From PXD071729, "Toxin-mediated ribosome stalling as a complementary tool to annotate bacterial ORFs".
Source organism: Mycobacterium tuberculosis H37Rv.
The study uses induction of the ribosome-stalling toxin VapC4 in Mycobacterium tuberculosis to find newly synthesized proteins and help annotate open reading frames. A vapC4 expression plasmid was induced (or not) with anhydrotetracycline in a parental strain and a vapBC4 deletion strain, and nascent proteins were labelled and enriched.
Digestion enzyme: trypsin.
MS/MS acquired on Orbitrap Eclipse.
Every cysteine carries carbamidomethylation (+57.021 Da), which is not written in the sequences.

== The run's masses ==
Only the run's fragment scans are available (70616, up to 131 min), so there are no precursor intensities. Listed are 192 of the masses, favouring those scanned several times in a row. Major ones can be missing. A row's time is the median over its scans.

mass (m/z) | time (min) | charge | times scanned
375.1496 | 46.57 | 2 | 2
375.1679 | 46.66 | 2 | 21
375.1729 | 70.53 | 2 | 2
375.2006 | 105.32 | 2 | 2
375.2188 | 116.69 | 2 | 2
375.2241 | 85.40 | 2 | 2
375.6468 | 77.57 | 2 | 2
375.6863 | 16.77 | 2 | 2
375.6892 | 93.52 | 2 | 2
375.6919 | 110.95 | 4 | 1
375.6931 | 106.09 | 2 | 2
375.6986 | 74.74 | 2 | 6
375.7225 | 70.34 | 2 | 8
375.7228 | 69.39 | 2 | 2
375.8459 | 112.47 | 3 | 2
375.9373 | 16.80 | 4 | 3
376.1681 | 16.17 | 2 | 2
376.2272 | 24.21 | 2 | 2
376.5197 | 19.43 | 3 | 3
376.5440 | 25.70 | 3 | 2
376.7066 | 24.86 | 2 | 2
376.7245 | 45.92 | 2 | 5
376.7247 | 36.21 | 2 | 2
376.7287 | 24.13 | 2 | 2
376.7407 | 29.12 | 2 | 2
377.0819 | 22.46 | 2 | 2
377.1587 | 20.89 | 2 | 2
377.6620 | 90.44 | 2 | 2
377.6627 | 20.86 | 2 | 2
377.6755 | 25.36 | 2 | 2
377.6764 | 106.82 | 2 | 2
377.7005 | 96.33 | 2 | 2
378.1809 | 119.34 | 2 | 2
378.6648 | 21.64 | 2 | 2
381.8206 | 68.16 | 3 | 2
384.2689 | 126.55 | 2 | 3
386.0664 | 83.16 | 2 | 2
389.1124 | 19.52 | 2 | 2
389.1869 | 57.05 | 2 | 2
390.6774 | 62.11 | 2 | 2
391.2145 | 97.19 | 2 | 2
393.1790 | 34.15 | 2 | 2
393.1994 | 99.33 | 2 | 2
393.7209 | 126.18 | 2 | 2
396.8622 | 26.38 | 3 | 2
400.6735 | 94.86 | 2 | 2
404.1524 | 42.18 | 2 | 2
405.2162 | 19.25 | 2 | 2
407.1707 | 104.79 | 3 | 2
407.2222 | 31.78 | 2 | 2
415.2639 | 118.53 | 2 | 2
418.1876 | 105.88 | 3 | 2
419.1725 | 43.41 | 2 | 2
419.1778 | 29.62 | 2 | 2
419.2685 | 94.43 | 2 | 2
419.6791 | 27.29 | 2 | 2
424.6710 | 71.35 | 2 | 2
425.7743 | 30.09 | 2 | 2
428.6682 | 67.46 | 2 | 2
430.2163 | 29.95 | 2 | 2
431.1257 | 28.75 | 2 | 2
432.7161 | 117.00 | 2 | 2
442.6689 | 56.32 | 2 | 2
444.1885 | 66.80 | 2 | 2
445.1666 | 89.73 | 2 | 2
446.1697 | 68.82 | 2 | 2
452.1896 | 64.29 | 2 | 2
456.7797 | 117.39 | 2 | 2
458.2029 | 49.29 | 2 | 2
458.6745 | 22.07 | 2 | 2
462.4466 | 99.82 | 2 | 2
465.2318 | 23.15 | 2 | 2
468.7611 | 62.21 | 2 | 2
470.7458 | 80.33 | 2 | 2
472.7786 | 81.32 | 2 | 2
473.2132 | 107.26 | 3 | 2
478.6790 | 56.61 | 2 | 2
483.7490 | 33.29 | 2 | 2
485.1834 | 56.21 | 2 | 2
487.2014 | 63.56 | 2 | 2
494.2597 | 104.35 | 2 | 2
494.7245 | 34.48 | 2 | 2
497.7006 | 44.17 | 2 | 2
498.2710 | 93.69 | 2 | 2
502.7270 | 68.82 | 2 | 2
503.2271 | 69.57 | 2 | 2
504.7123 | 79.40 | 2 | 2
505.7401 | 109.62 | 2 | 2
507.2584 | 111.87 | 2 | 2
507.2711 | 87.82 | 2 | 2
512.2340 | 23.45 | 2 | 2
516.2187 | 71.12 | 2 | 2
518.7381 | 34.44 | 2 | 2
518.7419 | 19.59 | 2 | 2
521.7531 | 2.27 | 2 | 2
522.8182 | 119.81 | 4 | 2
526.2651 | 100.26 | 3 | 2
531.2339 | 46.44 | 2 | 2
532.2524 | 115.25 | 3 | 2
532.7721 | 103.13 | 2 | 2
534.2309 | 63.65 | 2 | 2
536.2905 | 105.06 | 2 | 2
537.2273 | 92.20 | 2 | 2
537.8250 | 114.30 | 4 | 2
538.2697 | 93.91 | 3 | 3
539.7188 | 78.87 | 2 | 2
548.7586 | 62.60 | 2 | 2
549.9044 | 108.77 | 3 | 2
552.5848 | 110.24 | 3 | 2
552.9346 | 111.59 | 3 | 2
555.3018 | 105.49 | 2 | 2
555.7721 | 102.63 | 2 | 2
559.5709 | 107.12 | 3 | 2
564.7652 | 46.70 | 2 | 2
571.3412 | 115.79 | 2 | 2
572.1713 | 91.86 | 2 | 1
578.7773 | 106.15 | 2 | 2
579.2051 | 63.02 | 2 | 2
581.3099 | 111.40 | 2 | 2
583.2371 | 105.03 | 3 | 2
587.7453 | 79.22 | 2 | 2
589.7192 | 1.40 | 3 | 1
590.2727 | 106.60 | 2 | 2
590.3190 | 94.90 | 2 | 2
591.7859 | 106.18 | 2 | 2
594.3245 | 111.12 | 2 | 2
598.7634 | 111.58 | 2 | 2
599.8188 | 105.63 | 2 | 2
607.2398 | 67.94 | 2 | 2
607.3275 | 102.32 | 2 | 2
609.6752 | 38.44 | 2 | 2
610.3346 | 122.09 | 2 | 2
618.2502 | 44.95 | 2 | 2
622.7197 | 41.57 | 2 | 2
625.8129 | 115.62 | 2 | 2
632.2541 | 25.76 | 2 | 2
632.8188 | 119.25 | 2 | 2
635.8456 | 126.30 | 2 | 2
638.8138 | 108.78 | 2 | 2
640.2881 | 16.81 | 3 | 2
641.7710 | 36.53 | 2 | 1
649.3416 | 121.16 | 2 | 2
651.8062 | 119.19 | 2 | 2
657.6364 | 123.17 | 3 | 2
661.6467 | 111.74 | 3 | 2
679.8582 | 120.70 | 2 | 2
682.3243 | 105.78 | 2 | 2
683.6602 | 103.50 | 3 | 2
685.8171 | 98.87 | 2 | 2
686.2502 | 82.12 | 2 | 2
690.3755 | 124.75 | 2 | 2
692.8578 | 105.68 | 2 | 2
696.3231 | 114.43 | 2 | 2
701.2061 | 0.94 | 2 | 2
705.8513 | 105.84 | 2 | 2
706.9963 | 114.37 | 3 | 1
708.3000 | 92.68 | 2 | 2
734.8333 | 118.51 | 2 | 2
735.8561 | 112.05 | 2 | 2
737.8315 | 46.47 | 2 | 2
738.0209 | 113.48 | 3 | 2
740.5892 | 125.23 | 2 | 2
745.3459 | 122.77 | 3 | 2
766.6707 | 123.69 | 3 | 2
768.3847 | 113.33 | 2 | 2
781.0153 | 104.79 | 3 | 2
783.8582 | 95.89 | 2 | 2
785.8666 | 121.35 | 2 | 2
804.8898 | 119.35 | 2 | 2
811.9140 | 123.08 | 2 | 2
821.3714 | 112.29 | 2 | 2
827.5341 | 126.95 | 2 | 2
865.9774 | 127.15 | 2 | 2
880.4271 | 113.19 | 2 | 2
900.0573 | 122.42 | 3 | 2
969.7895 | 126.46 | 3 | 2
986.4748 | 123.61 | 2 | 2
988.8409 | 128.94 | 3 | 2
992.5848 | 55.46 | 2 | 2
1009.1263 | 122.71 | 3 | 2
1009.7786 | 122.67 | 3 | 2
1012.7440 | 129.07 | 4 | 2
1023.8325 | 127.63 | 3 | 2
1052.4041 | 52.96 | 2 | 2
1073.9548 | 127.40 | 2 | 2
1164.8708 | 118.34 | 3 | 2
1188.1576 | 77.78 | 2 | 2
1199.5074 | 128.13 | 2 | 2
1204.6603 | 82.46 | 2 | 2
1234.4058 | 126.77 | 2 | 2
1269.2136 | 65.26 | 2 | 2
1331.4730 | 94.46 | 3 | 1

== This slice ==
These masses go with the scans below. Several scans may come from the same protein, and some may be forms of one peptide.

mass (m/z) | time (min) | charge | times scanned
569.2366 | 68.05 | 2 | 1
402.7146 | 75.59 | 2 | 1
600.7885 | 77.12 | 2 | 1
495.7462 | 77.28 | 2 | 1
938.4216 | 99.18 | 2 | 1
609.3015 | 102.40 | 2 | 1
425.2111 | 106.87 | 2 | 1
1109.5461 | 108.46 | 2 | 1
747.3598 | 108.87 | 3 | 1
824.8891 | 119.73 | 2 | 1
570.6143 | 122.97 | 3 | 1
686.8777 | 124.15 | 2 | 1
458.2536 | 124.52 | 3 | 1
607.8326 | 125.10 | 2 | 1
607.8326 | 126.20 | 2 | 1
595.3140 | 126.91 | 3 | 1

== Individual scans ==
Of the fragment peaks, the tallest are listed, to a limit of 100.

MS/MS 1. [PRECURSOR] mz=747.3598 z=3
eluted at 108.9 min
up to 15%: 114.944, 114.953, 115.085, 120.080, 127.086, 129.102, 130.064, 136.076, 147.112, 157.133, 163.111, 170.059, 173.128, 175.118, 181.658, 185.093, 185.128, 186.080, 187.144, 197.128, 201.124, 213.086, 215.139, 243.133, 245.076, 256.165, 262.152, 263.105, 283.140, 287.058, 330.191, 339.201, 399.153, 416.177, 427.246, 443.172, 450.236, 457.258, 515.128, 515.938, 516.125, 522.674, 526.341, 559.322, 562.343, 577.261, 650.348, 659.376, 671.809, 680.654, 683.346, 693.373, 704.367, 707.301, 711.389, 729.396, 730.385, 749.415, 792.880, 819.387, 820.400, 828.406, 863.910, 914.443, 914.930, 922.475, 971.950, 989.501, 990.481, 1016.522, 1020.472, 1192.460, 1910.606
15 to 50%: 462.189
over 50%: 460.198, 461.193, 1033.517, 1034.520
Fragment assignments:
- 175.118: y(1)+ +R
- 262.152: y(2)+ +S
- 450.236: y(4)+ +ST
- 650.348: y(6)+ +TV
- 749.415: y(7)+ +V
- 671.809: y(14)++
- 792.880: y(16)++ +EI
- 828.406: y(17)++ +A
- 863.910: y(18)++ +A
- 914.443: y(19)++ +T
- 971.950: y(20)++ +D
- 1020.472: y(21)++ +P
- 680.654: y(21)+++
- 201.124: b(2)+ +LS
- 989.501: y(10)-NH3+
- 819.387: y(17)-H2O++
- 173.128: a(2)+
Possible identities:
1) LSPDTAAEIGAADGEAVTVSTSR, carrying a sodium ion in place of a proton (+21.982 Da) at an undetermined site, 40%
From: NADH-quinone oxidoreductase subunit G (nuoG, P9WIV9), if the peptide is right

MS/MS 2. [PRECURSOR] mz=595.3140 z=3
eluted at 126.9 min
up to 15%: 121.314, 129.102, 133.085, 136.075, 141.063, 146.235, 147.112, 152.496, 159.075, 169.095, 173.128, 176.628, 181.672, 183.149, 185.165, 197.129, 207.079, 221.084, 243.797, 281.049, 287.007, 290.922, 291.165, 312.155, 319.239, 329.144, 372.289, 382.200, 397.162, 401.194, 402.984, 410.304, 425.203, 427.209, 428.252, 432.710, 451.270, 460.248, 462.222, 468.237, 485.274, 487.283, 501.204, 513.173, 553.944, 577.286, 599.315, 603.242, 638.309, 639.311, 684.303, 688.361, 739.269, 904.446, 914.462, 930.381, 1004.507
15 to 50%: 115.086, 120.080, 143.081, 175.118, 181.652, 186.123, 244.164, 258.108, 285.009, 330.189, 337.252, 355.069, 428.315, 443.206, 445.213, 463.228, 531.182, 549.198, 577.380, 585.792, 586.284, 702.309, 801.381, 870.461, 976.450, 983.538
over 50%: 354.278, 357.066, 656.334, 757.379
Fragment assignments:
- 147.112: y(1)+ +K
- 244.164: y(2)+ +P
- 428.252: y(4)+ +PS
- 485.274: y(5)+ +G
- 599.315: y(6)+ +N
- 656.334: y(7)+ +G
- 757.379: y(8)+ +T
- 870.461: y(9)+ +L
- 983.538: y(10)+ +L
- 603.242: b(6)+
- 702.309: b(7)+ +V
- 801.381: b(8)+ +V
- 914.462: b(9)+ +L
- 129.102: y(1)-H2O+
- 468.237: y(5)-NH3+
- 639.311: y(7)-NH3+
- 638.309: b(7)-CH4SO+
- 684.303: b(7)-H2O+
- 207.079: a(2)+
- 312.155: internal-PDV
Possible identities:
1) M[Oxidation]SPDVGVVLLTGNGPSPK, 99%
From: 1,4-dihydroxy-2-naphthoyl-CoA synthase (menB, P9WNP5)

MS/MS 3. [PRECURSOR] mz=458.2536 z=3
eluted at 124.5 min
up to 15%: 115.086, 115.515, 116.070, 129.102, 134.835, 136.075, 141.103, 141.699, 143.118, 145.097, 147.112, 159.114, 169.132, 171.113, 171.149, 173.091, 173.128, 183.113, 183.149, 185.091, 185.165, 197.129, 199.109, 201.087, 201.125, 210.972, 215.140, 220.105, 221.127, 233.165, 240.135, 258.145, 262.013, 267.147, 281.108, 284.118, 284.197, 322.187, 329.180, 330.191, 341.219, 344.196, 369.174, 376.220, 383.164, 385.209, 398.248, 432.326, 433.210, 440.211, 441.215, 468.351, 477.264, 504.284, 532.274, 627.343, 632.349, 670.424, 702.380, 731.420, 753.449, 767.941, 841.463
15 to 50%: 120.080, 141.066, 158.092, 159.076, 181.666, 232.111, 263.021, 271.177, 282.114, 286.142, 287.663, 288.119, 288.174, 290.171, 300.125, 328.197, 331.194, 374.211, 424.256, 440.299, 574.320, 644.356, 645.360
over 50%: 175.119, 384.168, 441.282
Fragment assignments:
- 147.112: y(1)+ +K
- 376.220: y(3)+ +TQ
- 477.264: y(4)+ +T
- 574.320: y(5)+ +P
- 287.663: y(5)++
- 645.360: y(6)+ +A
- 841.463: y(8)+ +PV
- 286.142: b(3)+ +ADV
- 385.209: b(4)+ +V
- 532.274: b(5)+ +F
- 129.102: y(1)-H2O+
- 627.343: y(6)-H2O+
- 159.076: a(2)+
- 258.145: a(3)+
- 504.284: a(5)+
- 120.080: immonium F
Possible identities:
1) ADVVFPVAPTTQK, 99%
From: NADH-quinone oxidoreductase subunit G (nuoG, P9WIV9)

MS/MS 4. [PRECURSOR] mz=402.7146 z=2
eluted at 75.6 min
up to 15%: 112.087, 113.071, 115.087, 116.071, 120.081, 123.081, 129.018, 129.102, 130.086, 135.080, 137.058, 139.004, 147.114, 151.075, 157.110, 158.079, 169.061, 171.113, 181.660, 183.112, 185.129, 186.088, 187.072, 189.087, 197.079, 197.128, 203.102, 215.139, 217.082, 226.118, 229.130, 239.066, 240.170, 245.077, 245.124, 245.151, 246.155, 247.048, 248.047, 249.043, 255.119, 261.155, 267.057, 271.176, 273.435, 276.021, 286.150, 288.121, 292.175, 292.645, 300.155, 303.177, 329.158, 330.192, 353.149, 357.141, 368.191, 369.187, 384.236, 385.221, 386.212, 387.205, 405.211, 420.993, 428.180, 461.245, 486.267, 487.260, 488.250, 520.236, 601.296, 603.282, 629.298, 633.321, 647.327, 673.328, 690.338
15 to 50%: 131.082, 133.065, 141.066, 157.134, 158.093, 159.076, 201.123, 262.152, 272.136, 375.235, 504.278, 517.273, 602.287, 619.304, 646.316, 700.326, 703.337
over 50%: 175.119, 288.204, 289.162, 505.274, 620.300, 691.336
Fragment assignments:
- 175.119: y(1)+ +R
- 246.155: y(2)+ +A
- 303.177: y(3)+ +G
- 505.274: y(5)+ +TT
- 620.300: y(6)+ +D
- 691.336: y(7)+ +A
- 185.129: b(2)+ +LA
- 300.155: b(3)+ +D
- 157.110: y(1)-H2O+
- 158.093: y(1)-NH3+
- 229.130: y(2)-NH3+
- 286.150: y(3)-NH3+
- 386.212: y(4)-H2O+
- 487.260: y(5)-H2O+
- 488.250: y(5)-NH3+
- 602.287: y(6)-H2O+
- 673.328: y(7)-H2O+
- 157.134: a(2)+
- 112.087: immonium R-NH3
Possible identities:
1) LADTTGAR, 98%
From: NADH-quinone oxidoreductase subunit G (nuoG, P9WIV9)
Probable co-eluting peptide: TGELDNR, charge 2, m/z 402.70; its peaks: b(2)+ 159.076, b(3)+ 288.121, y(2)+ 289.162, y(4)+ 517.273, y(5)+ 646.316, y(6)+ 703.337

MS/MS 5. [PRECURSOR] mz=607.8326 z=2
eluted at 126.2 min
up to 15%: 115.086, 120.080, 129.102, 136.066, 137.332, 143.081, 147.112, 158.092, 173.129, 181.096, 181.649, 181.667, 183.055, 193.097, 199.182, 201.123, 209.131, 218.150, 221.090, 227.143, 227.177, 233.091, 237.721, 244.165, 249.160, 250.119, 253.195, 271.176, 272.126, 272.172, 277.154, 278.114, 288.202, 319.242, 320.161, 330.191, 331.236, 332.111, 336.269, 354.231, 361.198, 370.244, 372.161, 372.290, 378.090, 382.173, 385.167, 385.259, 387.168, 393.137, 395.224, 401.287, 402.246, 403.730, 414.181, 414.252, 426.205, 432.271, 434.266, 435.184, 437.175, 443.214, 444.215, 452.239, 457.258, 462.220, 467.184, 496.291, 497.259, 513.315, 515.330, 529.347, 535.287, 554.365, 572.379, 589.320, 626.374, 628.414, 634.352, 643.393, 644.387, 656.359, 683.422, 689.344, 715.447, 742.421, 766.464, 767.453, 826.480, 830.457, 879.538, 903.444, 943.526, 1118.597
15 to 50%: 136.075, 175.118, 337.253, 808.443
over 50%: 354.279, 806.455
Fragment assignments:
- 175.118: y(1)+ +R
- 272.172: y(2)+ +P
- 385.259: y(3)+ +I
- 513.315: y(4)+ +Q
- 683.422: y(6)+ +GI
- 830.457: y(7)+ +M[Oxidation]
- 143.081: b(2)+ +AA
- 272.126: b(3)+ +E
- 158.092: y(1)-NH3+
- 496.291: y(4)-NH3+
- 879.538: y(8)-CH4SO+
- 115.086: a(2)+
Possible identities:
1) AAELM[Oxidation]GIQIPR, 90%
From: NADH-quinone oxidoreductase subunit G (nuoG, P9WIV9)

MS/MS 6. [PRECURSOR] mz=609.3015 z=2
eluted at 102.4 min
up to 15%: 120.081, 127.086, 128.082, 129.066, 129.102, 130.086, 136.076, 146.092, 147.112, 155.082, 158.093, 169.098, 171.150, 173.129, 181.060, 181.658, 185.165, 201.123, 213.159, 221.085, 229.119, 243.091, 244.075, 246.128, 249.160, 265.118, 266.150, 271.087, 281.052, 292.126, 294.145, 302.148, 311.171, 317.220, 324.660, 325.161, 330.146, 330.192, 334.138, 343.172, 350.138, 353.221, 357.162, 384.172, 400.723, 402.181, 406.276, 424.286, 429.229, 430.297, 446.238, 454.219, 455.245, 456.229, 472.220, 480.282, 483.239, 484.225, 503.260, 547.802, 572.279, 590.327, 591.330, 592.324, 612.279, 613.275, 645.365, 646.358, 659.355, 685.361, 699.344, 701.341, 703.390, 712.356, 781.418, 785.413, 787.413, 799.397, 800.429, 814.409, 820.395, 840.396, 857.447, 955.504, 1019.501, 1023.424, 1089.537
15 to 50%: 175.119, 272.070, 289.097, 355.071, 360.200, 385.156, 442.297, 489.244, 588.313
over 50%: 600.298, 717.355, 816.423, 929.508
Fragment assignments:
- 175.119: y(1)+ +R
- 360.200: y(3)+ +GQ
- 489.244: y(4)+ +E
- 588.313: y(5)+ +V
- 717.355: y(6)+ +E
- 816.423: y(7)+ +V
- 929.508: y(8)+ +L
- 1089.537: y(9)+ +C
- 289.097: b(2)+ +QC
- 402.181: b(3)+ +L
- 158.093: y(1)-NH3+
- 343.172: y(3)-NH3+
- 472.220: y(4)-NH3+
- 699.344: y(6)-H2O+
- 799.397: y(7)-NH3+
- 271.087: b(2)-H2O+
- 272.070: b(2)-NH3+
- 384.172: b(3)-H2O+
- 385.156: b(3)-NH3+
- 483.239: b(4)-H2O+
- 484.225: b(4)-NH3+
- 612.279: b(5)-H2O+
- 840.396: b(7)-H2O+
- 600.298: prec-H2O++
- 185.165: internal-LV-CO
- 201.123: internal-VE-CO
- 213.159: internal-LV
- 229.119: internal-VE
Possible identities:
1) QCLVEVEGQR, 99%
From: NADH-quinone oxidoreductase subunit G (nuoG, P9WIV9)

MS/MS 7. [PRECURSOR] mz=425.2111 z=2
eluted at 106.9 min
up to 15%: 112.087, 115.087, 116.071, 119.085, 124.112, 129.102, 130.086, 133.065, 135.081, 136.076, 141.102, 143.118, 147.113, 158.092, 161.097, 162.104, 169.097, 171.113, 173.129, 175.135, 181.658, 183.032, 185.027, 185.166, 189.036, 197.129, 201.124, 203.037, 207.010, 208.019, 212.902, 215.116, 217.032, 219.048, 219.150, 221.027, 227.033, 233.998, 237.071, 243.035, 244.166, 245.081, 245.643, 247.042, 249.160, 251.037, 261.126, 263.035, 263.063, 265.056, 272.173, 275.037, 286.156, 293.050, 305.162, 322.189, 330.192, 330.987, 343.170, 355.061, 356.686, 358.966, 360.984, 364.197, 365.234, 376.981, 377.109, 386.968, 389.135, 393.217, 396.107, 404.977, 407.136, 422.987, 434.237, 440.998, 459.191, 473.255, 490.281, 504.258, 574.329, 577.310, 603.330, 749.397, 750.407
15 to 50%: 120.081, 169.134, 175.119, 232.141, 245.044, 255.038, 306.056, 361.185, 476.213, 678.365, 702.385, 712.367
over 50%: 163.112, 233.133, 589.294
Fragment assignments:
- 175.119: y(1)+ +R
- 232.141: y(2)+ +G
- 361.185: y(3)+ +E
- 476.213: y(4)+ +D
- 589.294: y(5)+ +L
- 702.385: y(6)+ +L
- 261.126: b(2)+ +M[Oxidation]L
- 158.092: y(1)-NH3+
- 215.116: y(2)-NH3+
- 343.170: y(3)-H2O+
- 459.191: y(4)-NH3+
- 197.129: b(2)-CH4SO+
- 233.133: a(2)+
- 112.087: immonium R-NH3
Possible identities:
1) M[Oxidation]LLDEGR, 99%
From: NADH-quinone oxidoreductase subunit G (nuoG, P9WIV9)

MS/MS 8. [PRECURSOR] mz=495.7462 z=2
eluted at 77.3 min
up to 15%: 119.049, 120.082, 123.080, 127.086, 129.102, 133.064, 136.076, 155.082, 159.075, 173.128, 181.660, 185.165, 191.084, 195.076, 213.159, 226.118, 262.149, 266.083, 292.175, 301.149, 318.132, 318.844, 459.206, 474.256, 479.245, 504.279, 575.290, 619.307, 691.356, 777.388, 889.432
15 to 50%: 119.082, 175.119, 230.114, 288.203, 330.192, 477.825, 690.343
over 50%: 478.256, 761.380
Fragment assignments:
- 175.119: y(1)+ +R
- 288.203: y(2)+ +I
- 504.279: y(4)+ +TD
- 619.307: y(5)+ +D
- 690.343: y(6)+ +A
- 761.380: y(7)+ +A
- 889.432: y(8)+ +Q
- 230.114: b(2)+ +TQ
- 301.149: b(3)+ +A
Possible identities:
1) TQAADTDIR, 99%
From: NADH-quinone oxidoreductase subunit G (nuoG, P9WIV9)

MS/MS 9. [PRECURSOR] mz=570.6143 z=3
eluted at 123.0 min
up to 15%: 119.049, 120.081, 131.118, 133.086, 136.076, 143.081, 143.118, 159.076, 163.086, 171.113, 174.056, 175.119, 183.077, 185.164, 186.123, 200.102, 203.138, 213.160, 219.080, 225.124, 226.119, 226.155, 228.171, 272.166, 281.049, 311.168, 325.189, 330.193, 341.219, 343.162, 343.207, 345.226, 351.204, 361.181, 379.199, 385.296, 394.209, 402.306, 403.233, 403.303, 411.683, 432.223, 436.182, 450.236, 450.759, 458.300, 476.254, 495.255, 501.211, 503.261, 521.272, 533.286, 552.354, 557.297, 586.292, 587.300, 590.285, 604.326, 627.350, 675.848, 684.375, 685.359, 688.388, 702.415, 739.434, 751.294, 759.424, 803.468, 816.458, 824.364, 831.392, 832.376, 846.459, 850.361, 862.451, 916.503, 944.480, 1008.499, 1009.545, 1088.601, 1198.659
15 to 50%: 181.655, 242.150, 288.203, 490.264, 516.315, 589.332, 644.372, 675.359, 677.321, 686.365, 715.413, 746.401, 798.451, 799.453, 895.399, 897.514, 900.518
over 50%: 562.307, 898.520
Fragment assignments:
- 175.119: y(1)+ +R
- 361.181: y(3)+ +GE
- 432.223: y(4)+ +A
- 503.261: y(5)+ +A
- 590.285: y(6)+ +S
- 677.321: y(7)+ +S
- 824.364: y(8)+ +M[Oxidation]
- 895.399: y(9)+ +A
- 200.102: b(2)+ +AQ
- 831.392: y(9)-CH4SO+
- 944.480: y(10)-CH4SO+
- 183.077: b(2)-NH3+
- 120.081: immonium F
Possible identities:
1) AQGFGQIIAM[Oxidation]SSAAGER, 90%
From: Decaprenylphosphoryl-2-keto-beta-D-erythro-pentose reductase (dprE2, P9WGS9)
Probable co-eluting peptide: LQVLVNEAPR, charge 2, m/z 569.83; its peaks: b(2)+ 242.150, b(3)+ 341.219, y(3)+ 343.207, y(5)+ 586.292, y(6)+ 685.359, y(7)+ 798.451, y(8)+ 897.514

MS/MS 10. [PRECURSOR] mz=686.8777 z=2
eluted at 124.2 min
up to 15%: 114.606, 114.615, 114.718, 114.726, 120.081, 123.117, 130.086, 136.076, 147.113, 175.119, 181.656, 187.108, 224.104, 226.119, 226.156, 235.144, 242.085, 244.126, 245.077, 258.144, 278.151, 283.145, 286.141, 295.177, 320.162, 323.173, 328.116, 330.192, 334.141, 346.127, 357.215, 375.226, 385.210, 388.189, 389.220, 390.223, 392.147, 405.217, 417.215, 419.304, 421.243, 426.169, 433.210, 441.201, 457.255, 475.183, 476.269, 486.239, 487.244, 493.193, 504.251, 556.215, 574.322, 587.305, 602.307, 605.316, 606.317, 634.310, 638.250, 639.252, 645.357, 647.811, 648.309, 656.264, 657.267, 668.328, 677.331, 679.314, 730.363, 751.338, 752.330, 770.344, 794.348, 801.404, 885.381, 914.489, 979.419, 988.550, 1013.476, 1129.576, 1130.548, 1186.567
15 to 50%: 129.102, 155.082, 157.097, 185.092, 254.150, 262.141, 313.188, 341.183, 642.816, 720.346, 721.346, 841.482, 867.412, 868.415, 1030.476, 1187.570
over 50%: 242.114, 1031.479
Same neutral mass as scan 3, in a different charge state and at about the same time. Shared peaks include scan 3's b(3)+, b(4)+, y(1)+, y(5)+, y(6)+ and y(8)+.
Fragment assignments:
- 147.113: y(1)+ +K
- 574.322: y(5)+
- 645.357: y(6)+ +A
- 841.482: y(8)+ +PV
- 421.243: y(8)++
- 988.550: y(9)+ +F
- 286.141: b(3)+ +ADV
- 385.210: b(4)+ +V
- 129.102: y(1)-H2O+
- 130.086: y(1)-NH3+
- 258.144: a(3)+
- 357.215: a(4)+
- 120.081: immonium F
Possible identities:
1) ADVVFPVAPTTQK, 90%
From: NADH-quinone oxidoreductase subunit G (nuoG, P9WIV9)
Probable co-eluting peptide: SPGVYFDETIDK, charge 2, m/z 685.83; its peaks: b(2)+ 185.092, b(3)+ 242.114, y(2)+ 262.141, b(4)+ 341.183, y(3)+ 375.226, y(5)+ 605.316, y(6)+ 720.346, y(7)+ 867.412, y(8)+ 1030.476, y(10)+ 1186.567

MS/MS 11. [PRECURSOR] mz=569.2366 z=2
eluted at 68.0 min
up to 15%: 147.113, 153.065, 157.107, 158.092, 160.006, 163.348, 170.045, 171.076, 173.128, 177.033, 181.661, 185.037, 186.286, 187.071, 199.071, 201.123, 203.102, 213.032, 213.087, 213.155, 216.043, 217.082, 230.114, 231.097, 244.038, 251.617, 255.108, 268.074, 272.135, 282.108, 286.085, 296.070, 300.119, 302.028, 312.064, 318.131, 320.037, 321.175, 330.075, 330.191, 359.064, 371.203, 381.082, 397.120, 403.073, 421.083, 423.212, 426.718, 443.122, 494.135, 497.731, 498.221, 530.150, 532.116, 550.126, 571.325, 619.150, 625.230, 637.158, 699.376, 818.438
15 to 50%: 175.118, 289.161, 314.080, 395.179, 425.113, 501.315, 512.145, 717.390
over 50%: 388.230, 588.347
Fragment assignments: -
Possible identities: no peptide assigned

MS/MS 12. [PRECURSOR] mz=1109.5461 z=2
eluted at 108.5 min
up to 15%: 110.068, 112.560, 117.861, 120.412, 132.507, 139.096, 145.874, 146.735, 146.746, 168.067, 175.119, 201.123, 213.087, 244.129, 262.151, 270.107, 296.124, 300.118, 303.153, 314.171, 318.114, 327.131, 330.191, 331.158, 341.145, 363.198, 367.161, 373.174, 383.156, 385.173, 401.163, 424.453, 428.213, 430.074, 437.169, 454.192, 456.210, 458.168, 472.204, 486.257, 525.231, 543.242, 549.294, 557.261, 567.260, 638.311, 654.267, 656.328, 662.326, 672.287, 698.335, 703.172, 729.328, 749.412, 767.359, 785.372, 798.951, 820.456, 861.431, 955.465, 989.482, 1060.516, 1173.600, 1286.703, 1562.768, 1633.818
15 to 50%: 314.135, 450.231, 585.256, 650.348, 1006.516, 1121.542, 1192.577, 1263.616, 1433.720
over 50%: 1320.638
Fragment assignments:
- 175.119: y(1)+ +R
- 262.151: y(2)+ +S
- 363.198: y(3)+ +T
- 450.231: y(4)+ +S
- 549.294: y(5)+ +V
- 650.348: y(6)+ +T
- 749.412: y(7)+ +V
- 820.456: y(8)+ +A
- 1006.516: y(10)+ +GE
- 1121.542: y(11)+ +D
- 1192.577: y(12)+ +A
- 1263.616: y(13)+ +A
- 1320.638: y(14)+ +G
- 1433.720: y(15)+ +I
- 1562.768: y(16)+ +E
- 1633.818: y(17)+ +A
- 201.123: b(2)+ +LS
- 656.328: b(7)+
- 785.372: b(8)+ +E
- 955.465: b(10)+ +IG
- 989.482: y(10)-NH3+
- 638.311: b(7)-H2O+
- 767.359: b(8)-H2O+
- 213.087: internal-PD
- 244.129: internal-TAA
- 296.124: internal-PDT-H2O
- 300.118: internal-SPD
- 314.135: internal-PDT
- 314.171: internal-AEI
- 373.174: internal-TAAE
- 385.173: internal-PDTA
- 401.163: internal-SPDT
- 456.210: internal-PDTAA
Possible identities:
1) LSPDTAAEIGAADGEAVTVSTSR, 99%
From: NADH-quinone oxidoreductase subunit G (nuoG, P9WIV9)

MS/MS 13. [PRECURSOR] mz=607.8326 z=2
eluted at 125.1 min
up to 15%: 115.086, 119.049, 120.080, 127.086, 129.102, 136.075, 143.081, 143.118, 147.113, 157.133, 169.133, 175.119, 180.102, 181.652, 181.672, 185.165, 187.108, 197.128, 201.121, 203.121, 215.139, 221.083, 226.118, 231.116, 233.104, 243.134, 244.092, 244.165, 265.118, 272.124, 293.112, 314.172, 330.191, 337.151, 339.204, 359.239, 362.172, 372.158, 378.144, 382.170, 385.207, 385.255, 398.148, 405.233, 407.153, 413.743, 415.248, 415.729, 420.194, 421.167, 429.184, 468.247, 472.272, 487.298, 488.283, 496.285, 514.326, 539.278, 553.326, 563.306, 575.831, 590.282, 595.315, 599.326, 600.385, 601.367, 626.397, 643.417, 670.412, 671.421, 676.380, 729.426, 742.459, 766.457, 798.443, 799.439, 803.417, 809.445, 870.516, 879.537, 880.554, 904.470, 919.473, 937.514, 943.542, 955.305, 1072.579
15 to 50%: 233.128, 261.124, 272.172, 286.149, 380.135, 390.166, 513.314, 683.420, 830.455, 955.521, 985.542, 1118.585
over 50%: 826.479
The same precursor as scan 5. Shared peaks include scan 5's b(2)+, b(3)+, y(1)+, y(2)+, y(3)+, y(4)+, y(6)+ and y(7)+.
Fragment assignments:
- 175.119: y(1)+ +R
- 272.172: y(2)+ +P
- 385.255: y(3)+ +I
- 513.314: y(4)+ +Q
- 626.397: y(5)+ +I
- 683.420: y(6)+ +G
- 830.455: y(7)+ +M[Oxidation]
- 415.729: y(7)++
- 943.542: y(8)+ +L
- 472.272: y(8)++
- 1072.579: y(9)+ +E
- 143.081: b(2)+ +AA
- 272.124: b(3)+ +E
- 385.207: b(4)+ +L
- 496.285: y(4)-NH3+
- 766.457: y(7)-CH4SO+
- 879.537: y(8)-CH4SO+
- 563.306: y(10)-H2O++
- 468.247: b(5)-CH4SO+
- 115.086: a(2)+
- 575.831: prec-CH4SO++
Possible identities:
1) AAELM[Oxidation]GIQIPR, 99%
From: NADH-quinone oxidoreductase subunit G (nuoG, P9WIV9)
Probable co-eluting peptide: MVDQAALGAAIR, charge 2, m/z 608.33; its peaks: b(2)+ 231.116, y(3)+ 359.239, y(5)+ 487.298, y(6)+ 600.385, y(7)+ 671.421, y(8)+ 742.459, y(9)+ 870.516, y(10)+ 985.542

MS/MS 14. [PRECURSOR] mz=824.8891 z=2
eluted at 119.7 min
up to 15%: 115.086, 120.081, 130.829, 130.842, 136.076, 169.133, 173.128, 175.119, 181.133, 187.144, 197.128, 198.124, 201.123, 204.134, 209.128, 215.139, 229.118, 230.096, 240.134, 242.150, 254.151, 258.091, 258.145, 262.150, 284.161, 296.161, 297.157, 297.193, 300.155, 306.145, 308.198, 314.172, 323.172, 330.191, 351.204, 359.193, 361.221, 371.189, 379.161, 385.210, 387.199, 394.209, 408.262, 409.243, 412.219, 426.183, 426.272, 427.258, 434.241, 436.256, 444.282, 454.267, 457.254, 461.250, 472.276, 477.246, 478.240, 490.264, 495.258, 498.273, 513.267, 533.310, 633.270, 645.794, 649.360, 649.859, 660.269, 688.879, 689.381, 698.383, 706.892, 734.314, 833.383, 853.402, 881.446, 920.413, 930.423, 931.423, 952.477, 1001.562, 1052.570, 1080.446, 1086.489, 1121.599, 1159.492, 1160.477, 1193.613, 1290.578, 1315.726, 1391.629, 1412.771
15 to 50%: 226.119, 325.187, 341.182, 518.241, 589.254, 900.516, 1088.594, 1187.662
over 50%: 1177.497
Fragment assignments:
- 175.119: y(1)+ +R
- 387.199: y(3)+ +PD
- 518.241: y(4)+ +M
- 633.270: y(5)+ +D
- 734.314: y(6)+ +T
- 833.383: y(7)+ +V
- 920.413: y(8)+ +S
- 1080.446: y(9)+ +C
- 1177.497: y(10)+ +P
- 589.254: y(10)++
- 1290.578: y(11)+ +L
- 645.794: y(11)++
- 1391.629: y(12)+ +T
- 258.145: b(3)+ +GSI
- 359.193: b(4)+ +T
- 472.276: b(5)+ +L
- 1159.492: y(10)-H2O+
- 1160.477: y(10)-NH3+
- 240.134: b(3)-H2O+
- 341.182: b(4)-H2O+
- 454.267: b(5)-H2O+
- 444.282: a(5)+
- 660.269: internal-PCSVTD
Possible identities:
1) GSITLPCSVTDMPDR, 99%
From: NADH-quinone oxidoreductase subunit G (nuoG, P9WIV9)

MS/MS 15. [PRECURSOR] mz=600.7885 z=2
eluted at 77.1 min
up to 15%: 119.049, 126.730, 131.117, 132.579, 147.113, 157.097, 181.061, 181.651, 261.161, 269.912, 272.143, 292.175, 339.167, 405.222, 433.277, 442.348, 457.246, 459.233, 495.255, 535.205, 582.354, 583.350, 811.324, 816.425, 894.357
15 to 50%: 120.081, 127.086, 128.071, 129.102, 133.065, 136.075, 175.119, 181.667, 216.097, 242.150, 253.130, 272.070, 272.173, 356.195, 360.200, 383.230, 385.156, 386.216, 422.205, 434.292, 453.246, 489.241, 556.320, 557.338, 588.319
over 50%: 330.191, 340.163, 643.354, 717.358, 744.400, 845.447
Compared with scan 6, this peptide measures about 17.03 Da lighter. The peaks in common include scan 6's y(1)+, y(3)+, y(4)+, y(5)+, y(6)+ and y(7)+. Shifted by that mass: scan 6's b(2)+ to 272.070, b(3)+ to 385.156.
Fragment assignments:
- 175.119: y(1)+ +R
- 360.200: y(3)+ +GQ
- 489.241: y(4)+ +E
- 588.319: y(5)+ +V
- 717.358: y(6)+ +E
- 816.425: y(7)+ +V
- 272.070: b(2)+ +[Gln->pyro-Glu]-QC
- 385.156: b(3)+ +L
Possible identities:
1) [Gln->pyro-Glu]-QCLVEVEGQR, 99%
From: NADH-quinone oxidoreductase subunit G (nuoG, P9WIV9)

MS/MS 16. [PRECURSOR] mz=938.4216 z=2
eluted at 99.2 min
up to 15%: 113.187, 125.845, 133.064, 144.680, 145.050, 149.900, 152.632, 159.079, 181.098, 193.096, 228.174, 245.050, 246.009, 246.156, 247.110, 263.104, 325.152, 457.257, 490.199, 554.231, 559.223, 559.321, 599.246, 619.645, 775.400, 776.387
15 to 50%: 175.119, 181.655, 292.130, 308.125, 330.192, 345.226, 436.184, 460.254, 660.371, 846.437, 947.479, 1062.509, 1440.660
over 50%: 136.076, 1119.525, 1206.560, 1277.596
Fragment assignments:
- 175.119: y(1)+ +R
- 246.156: y(2)+ +A
- 345.226: y(3)+ +V
- 460.254: y(4)+ +D
- 559.321: y(5)+ +V
- 660.371: y(6)+ +T
- 775.400: y(7)+ +D
- 846.437: y(8)+ +A
- 947.479: y(9)+ +T
- 1062.509: y(10)+ +D
- 1119.525: y(11)+ +G
- 1206.560: y(12)+ +S
- 1277.596: y(13)+ +A
- 1440.660: y(14)+ +Y
- 308.125: b(3)+ +SGY
- 436.184: b(4)+ +Q
- 599.246: b(5)+ +Y
- 159.079: internal-AS
- 292.130: internal-YQ
- 136.076: immonium Y
Possible identities:
1) SGYQYASGDTADTVDVAR, 99%
From: 1,4-dihydroxy-2-naphthoyl-CoA synthase (menB, P9WNP5)

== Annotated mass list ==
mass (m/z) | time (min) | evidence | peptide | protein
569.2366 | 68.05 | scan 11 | unknown | -
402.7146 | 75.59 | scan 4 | LADTTGAR | nuoG
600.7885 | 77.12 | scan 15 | [Gln->pyro-Glu]-QCLVEVEGQR | nuoG
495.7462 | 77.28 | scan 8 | TQAADTDIR | nuoG
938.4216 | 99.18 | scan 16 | SGYQYASGDTADTVDVAR | menB
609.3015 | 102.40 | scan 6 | QCLVEVEGQR | nuoG
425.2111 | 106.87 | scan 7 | M[Oxidation]LLDEGR | nuoG
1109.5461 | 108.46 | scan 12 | LSPDTAAEIGAADGEAVTVSTSR | nuoG
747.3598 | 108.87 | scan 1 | LSPDTAAEIGAADGEAVTVSTSR and a sodium ion in place of a proton (+21.982 Da), position not fixed by the fragments (only a guess) | nuoG, if the peptide is right
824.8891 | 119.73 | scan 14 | GSITLPCSVTDMPDR | nuoG
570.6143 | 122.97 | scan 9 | AQGFGQIIAM[Oxidation]SSAAGER | dprE2
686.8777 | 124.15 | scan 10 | ADVVFPVAPTTQK | nuoG
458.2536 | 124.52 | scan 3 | ADVVFPVAPTTQK | nuoG
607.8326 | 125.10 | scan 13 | AAELM[Oxidation]GIQIPR | nuoG
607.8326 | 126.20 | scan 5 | AAELM[Oxidation]GIQIPR | nuoG
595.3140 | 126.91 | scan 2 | M[Oxidation]SPDVGVVLLTGNGPSPK | menB

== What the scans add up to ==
- Scans 2 and 16: 2 peptides of 1,4-dihydroxy-2-naphthoyl-CoA synthase (menB, P9WNP5). These scans cover residues 78-95 and 113-130 of its 314 residues.
- Scans 3, 4, 5, 6, 7, 8, 10, 12, 13, 14 and 15: 8 peptides of NADH-quinone oxidoreductase subunit G (nuoG, P9WIV9). These scans cover residues 2-10, 37-47, 62-71, 492-499, 609-621, 713-719 and 738-775 of its 806 residues. Scan 1 may belong here too.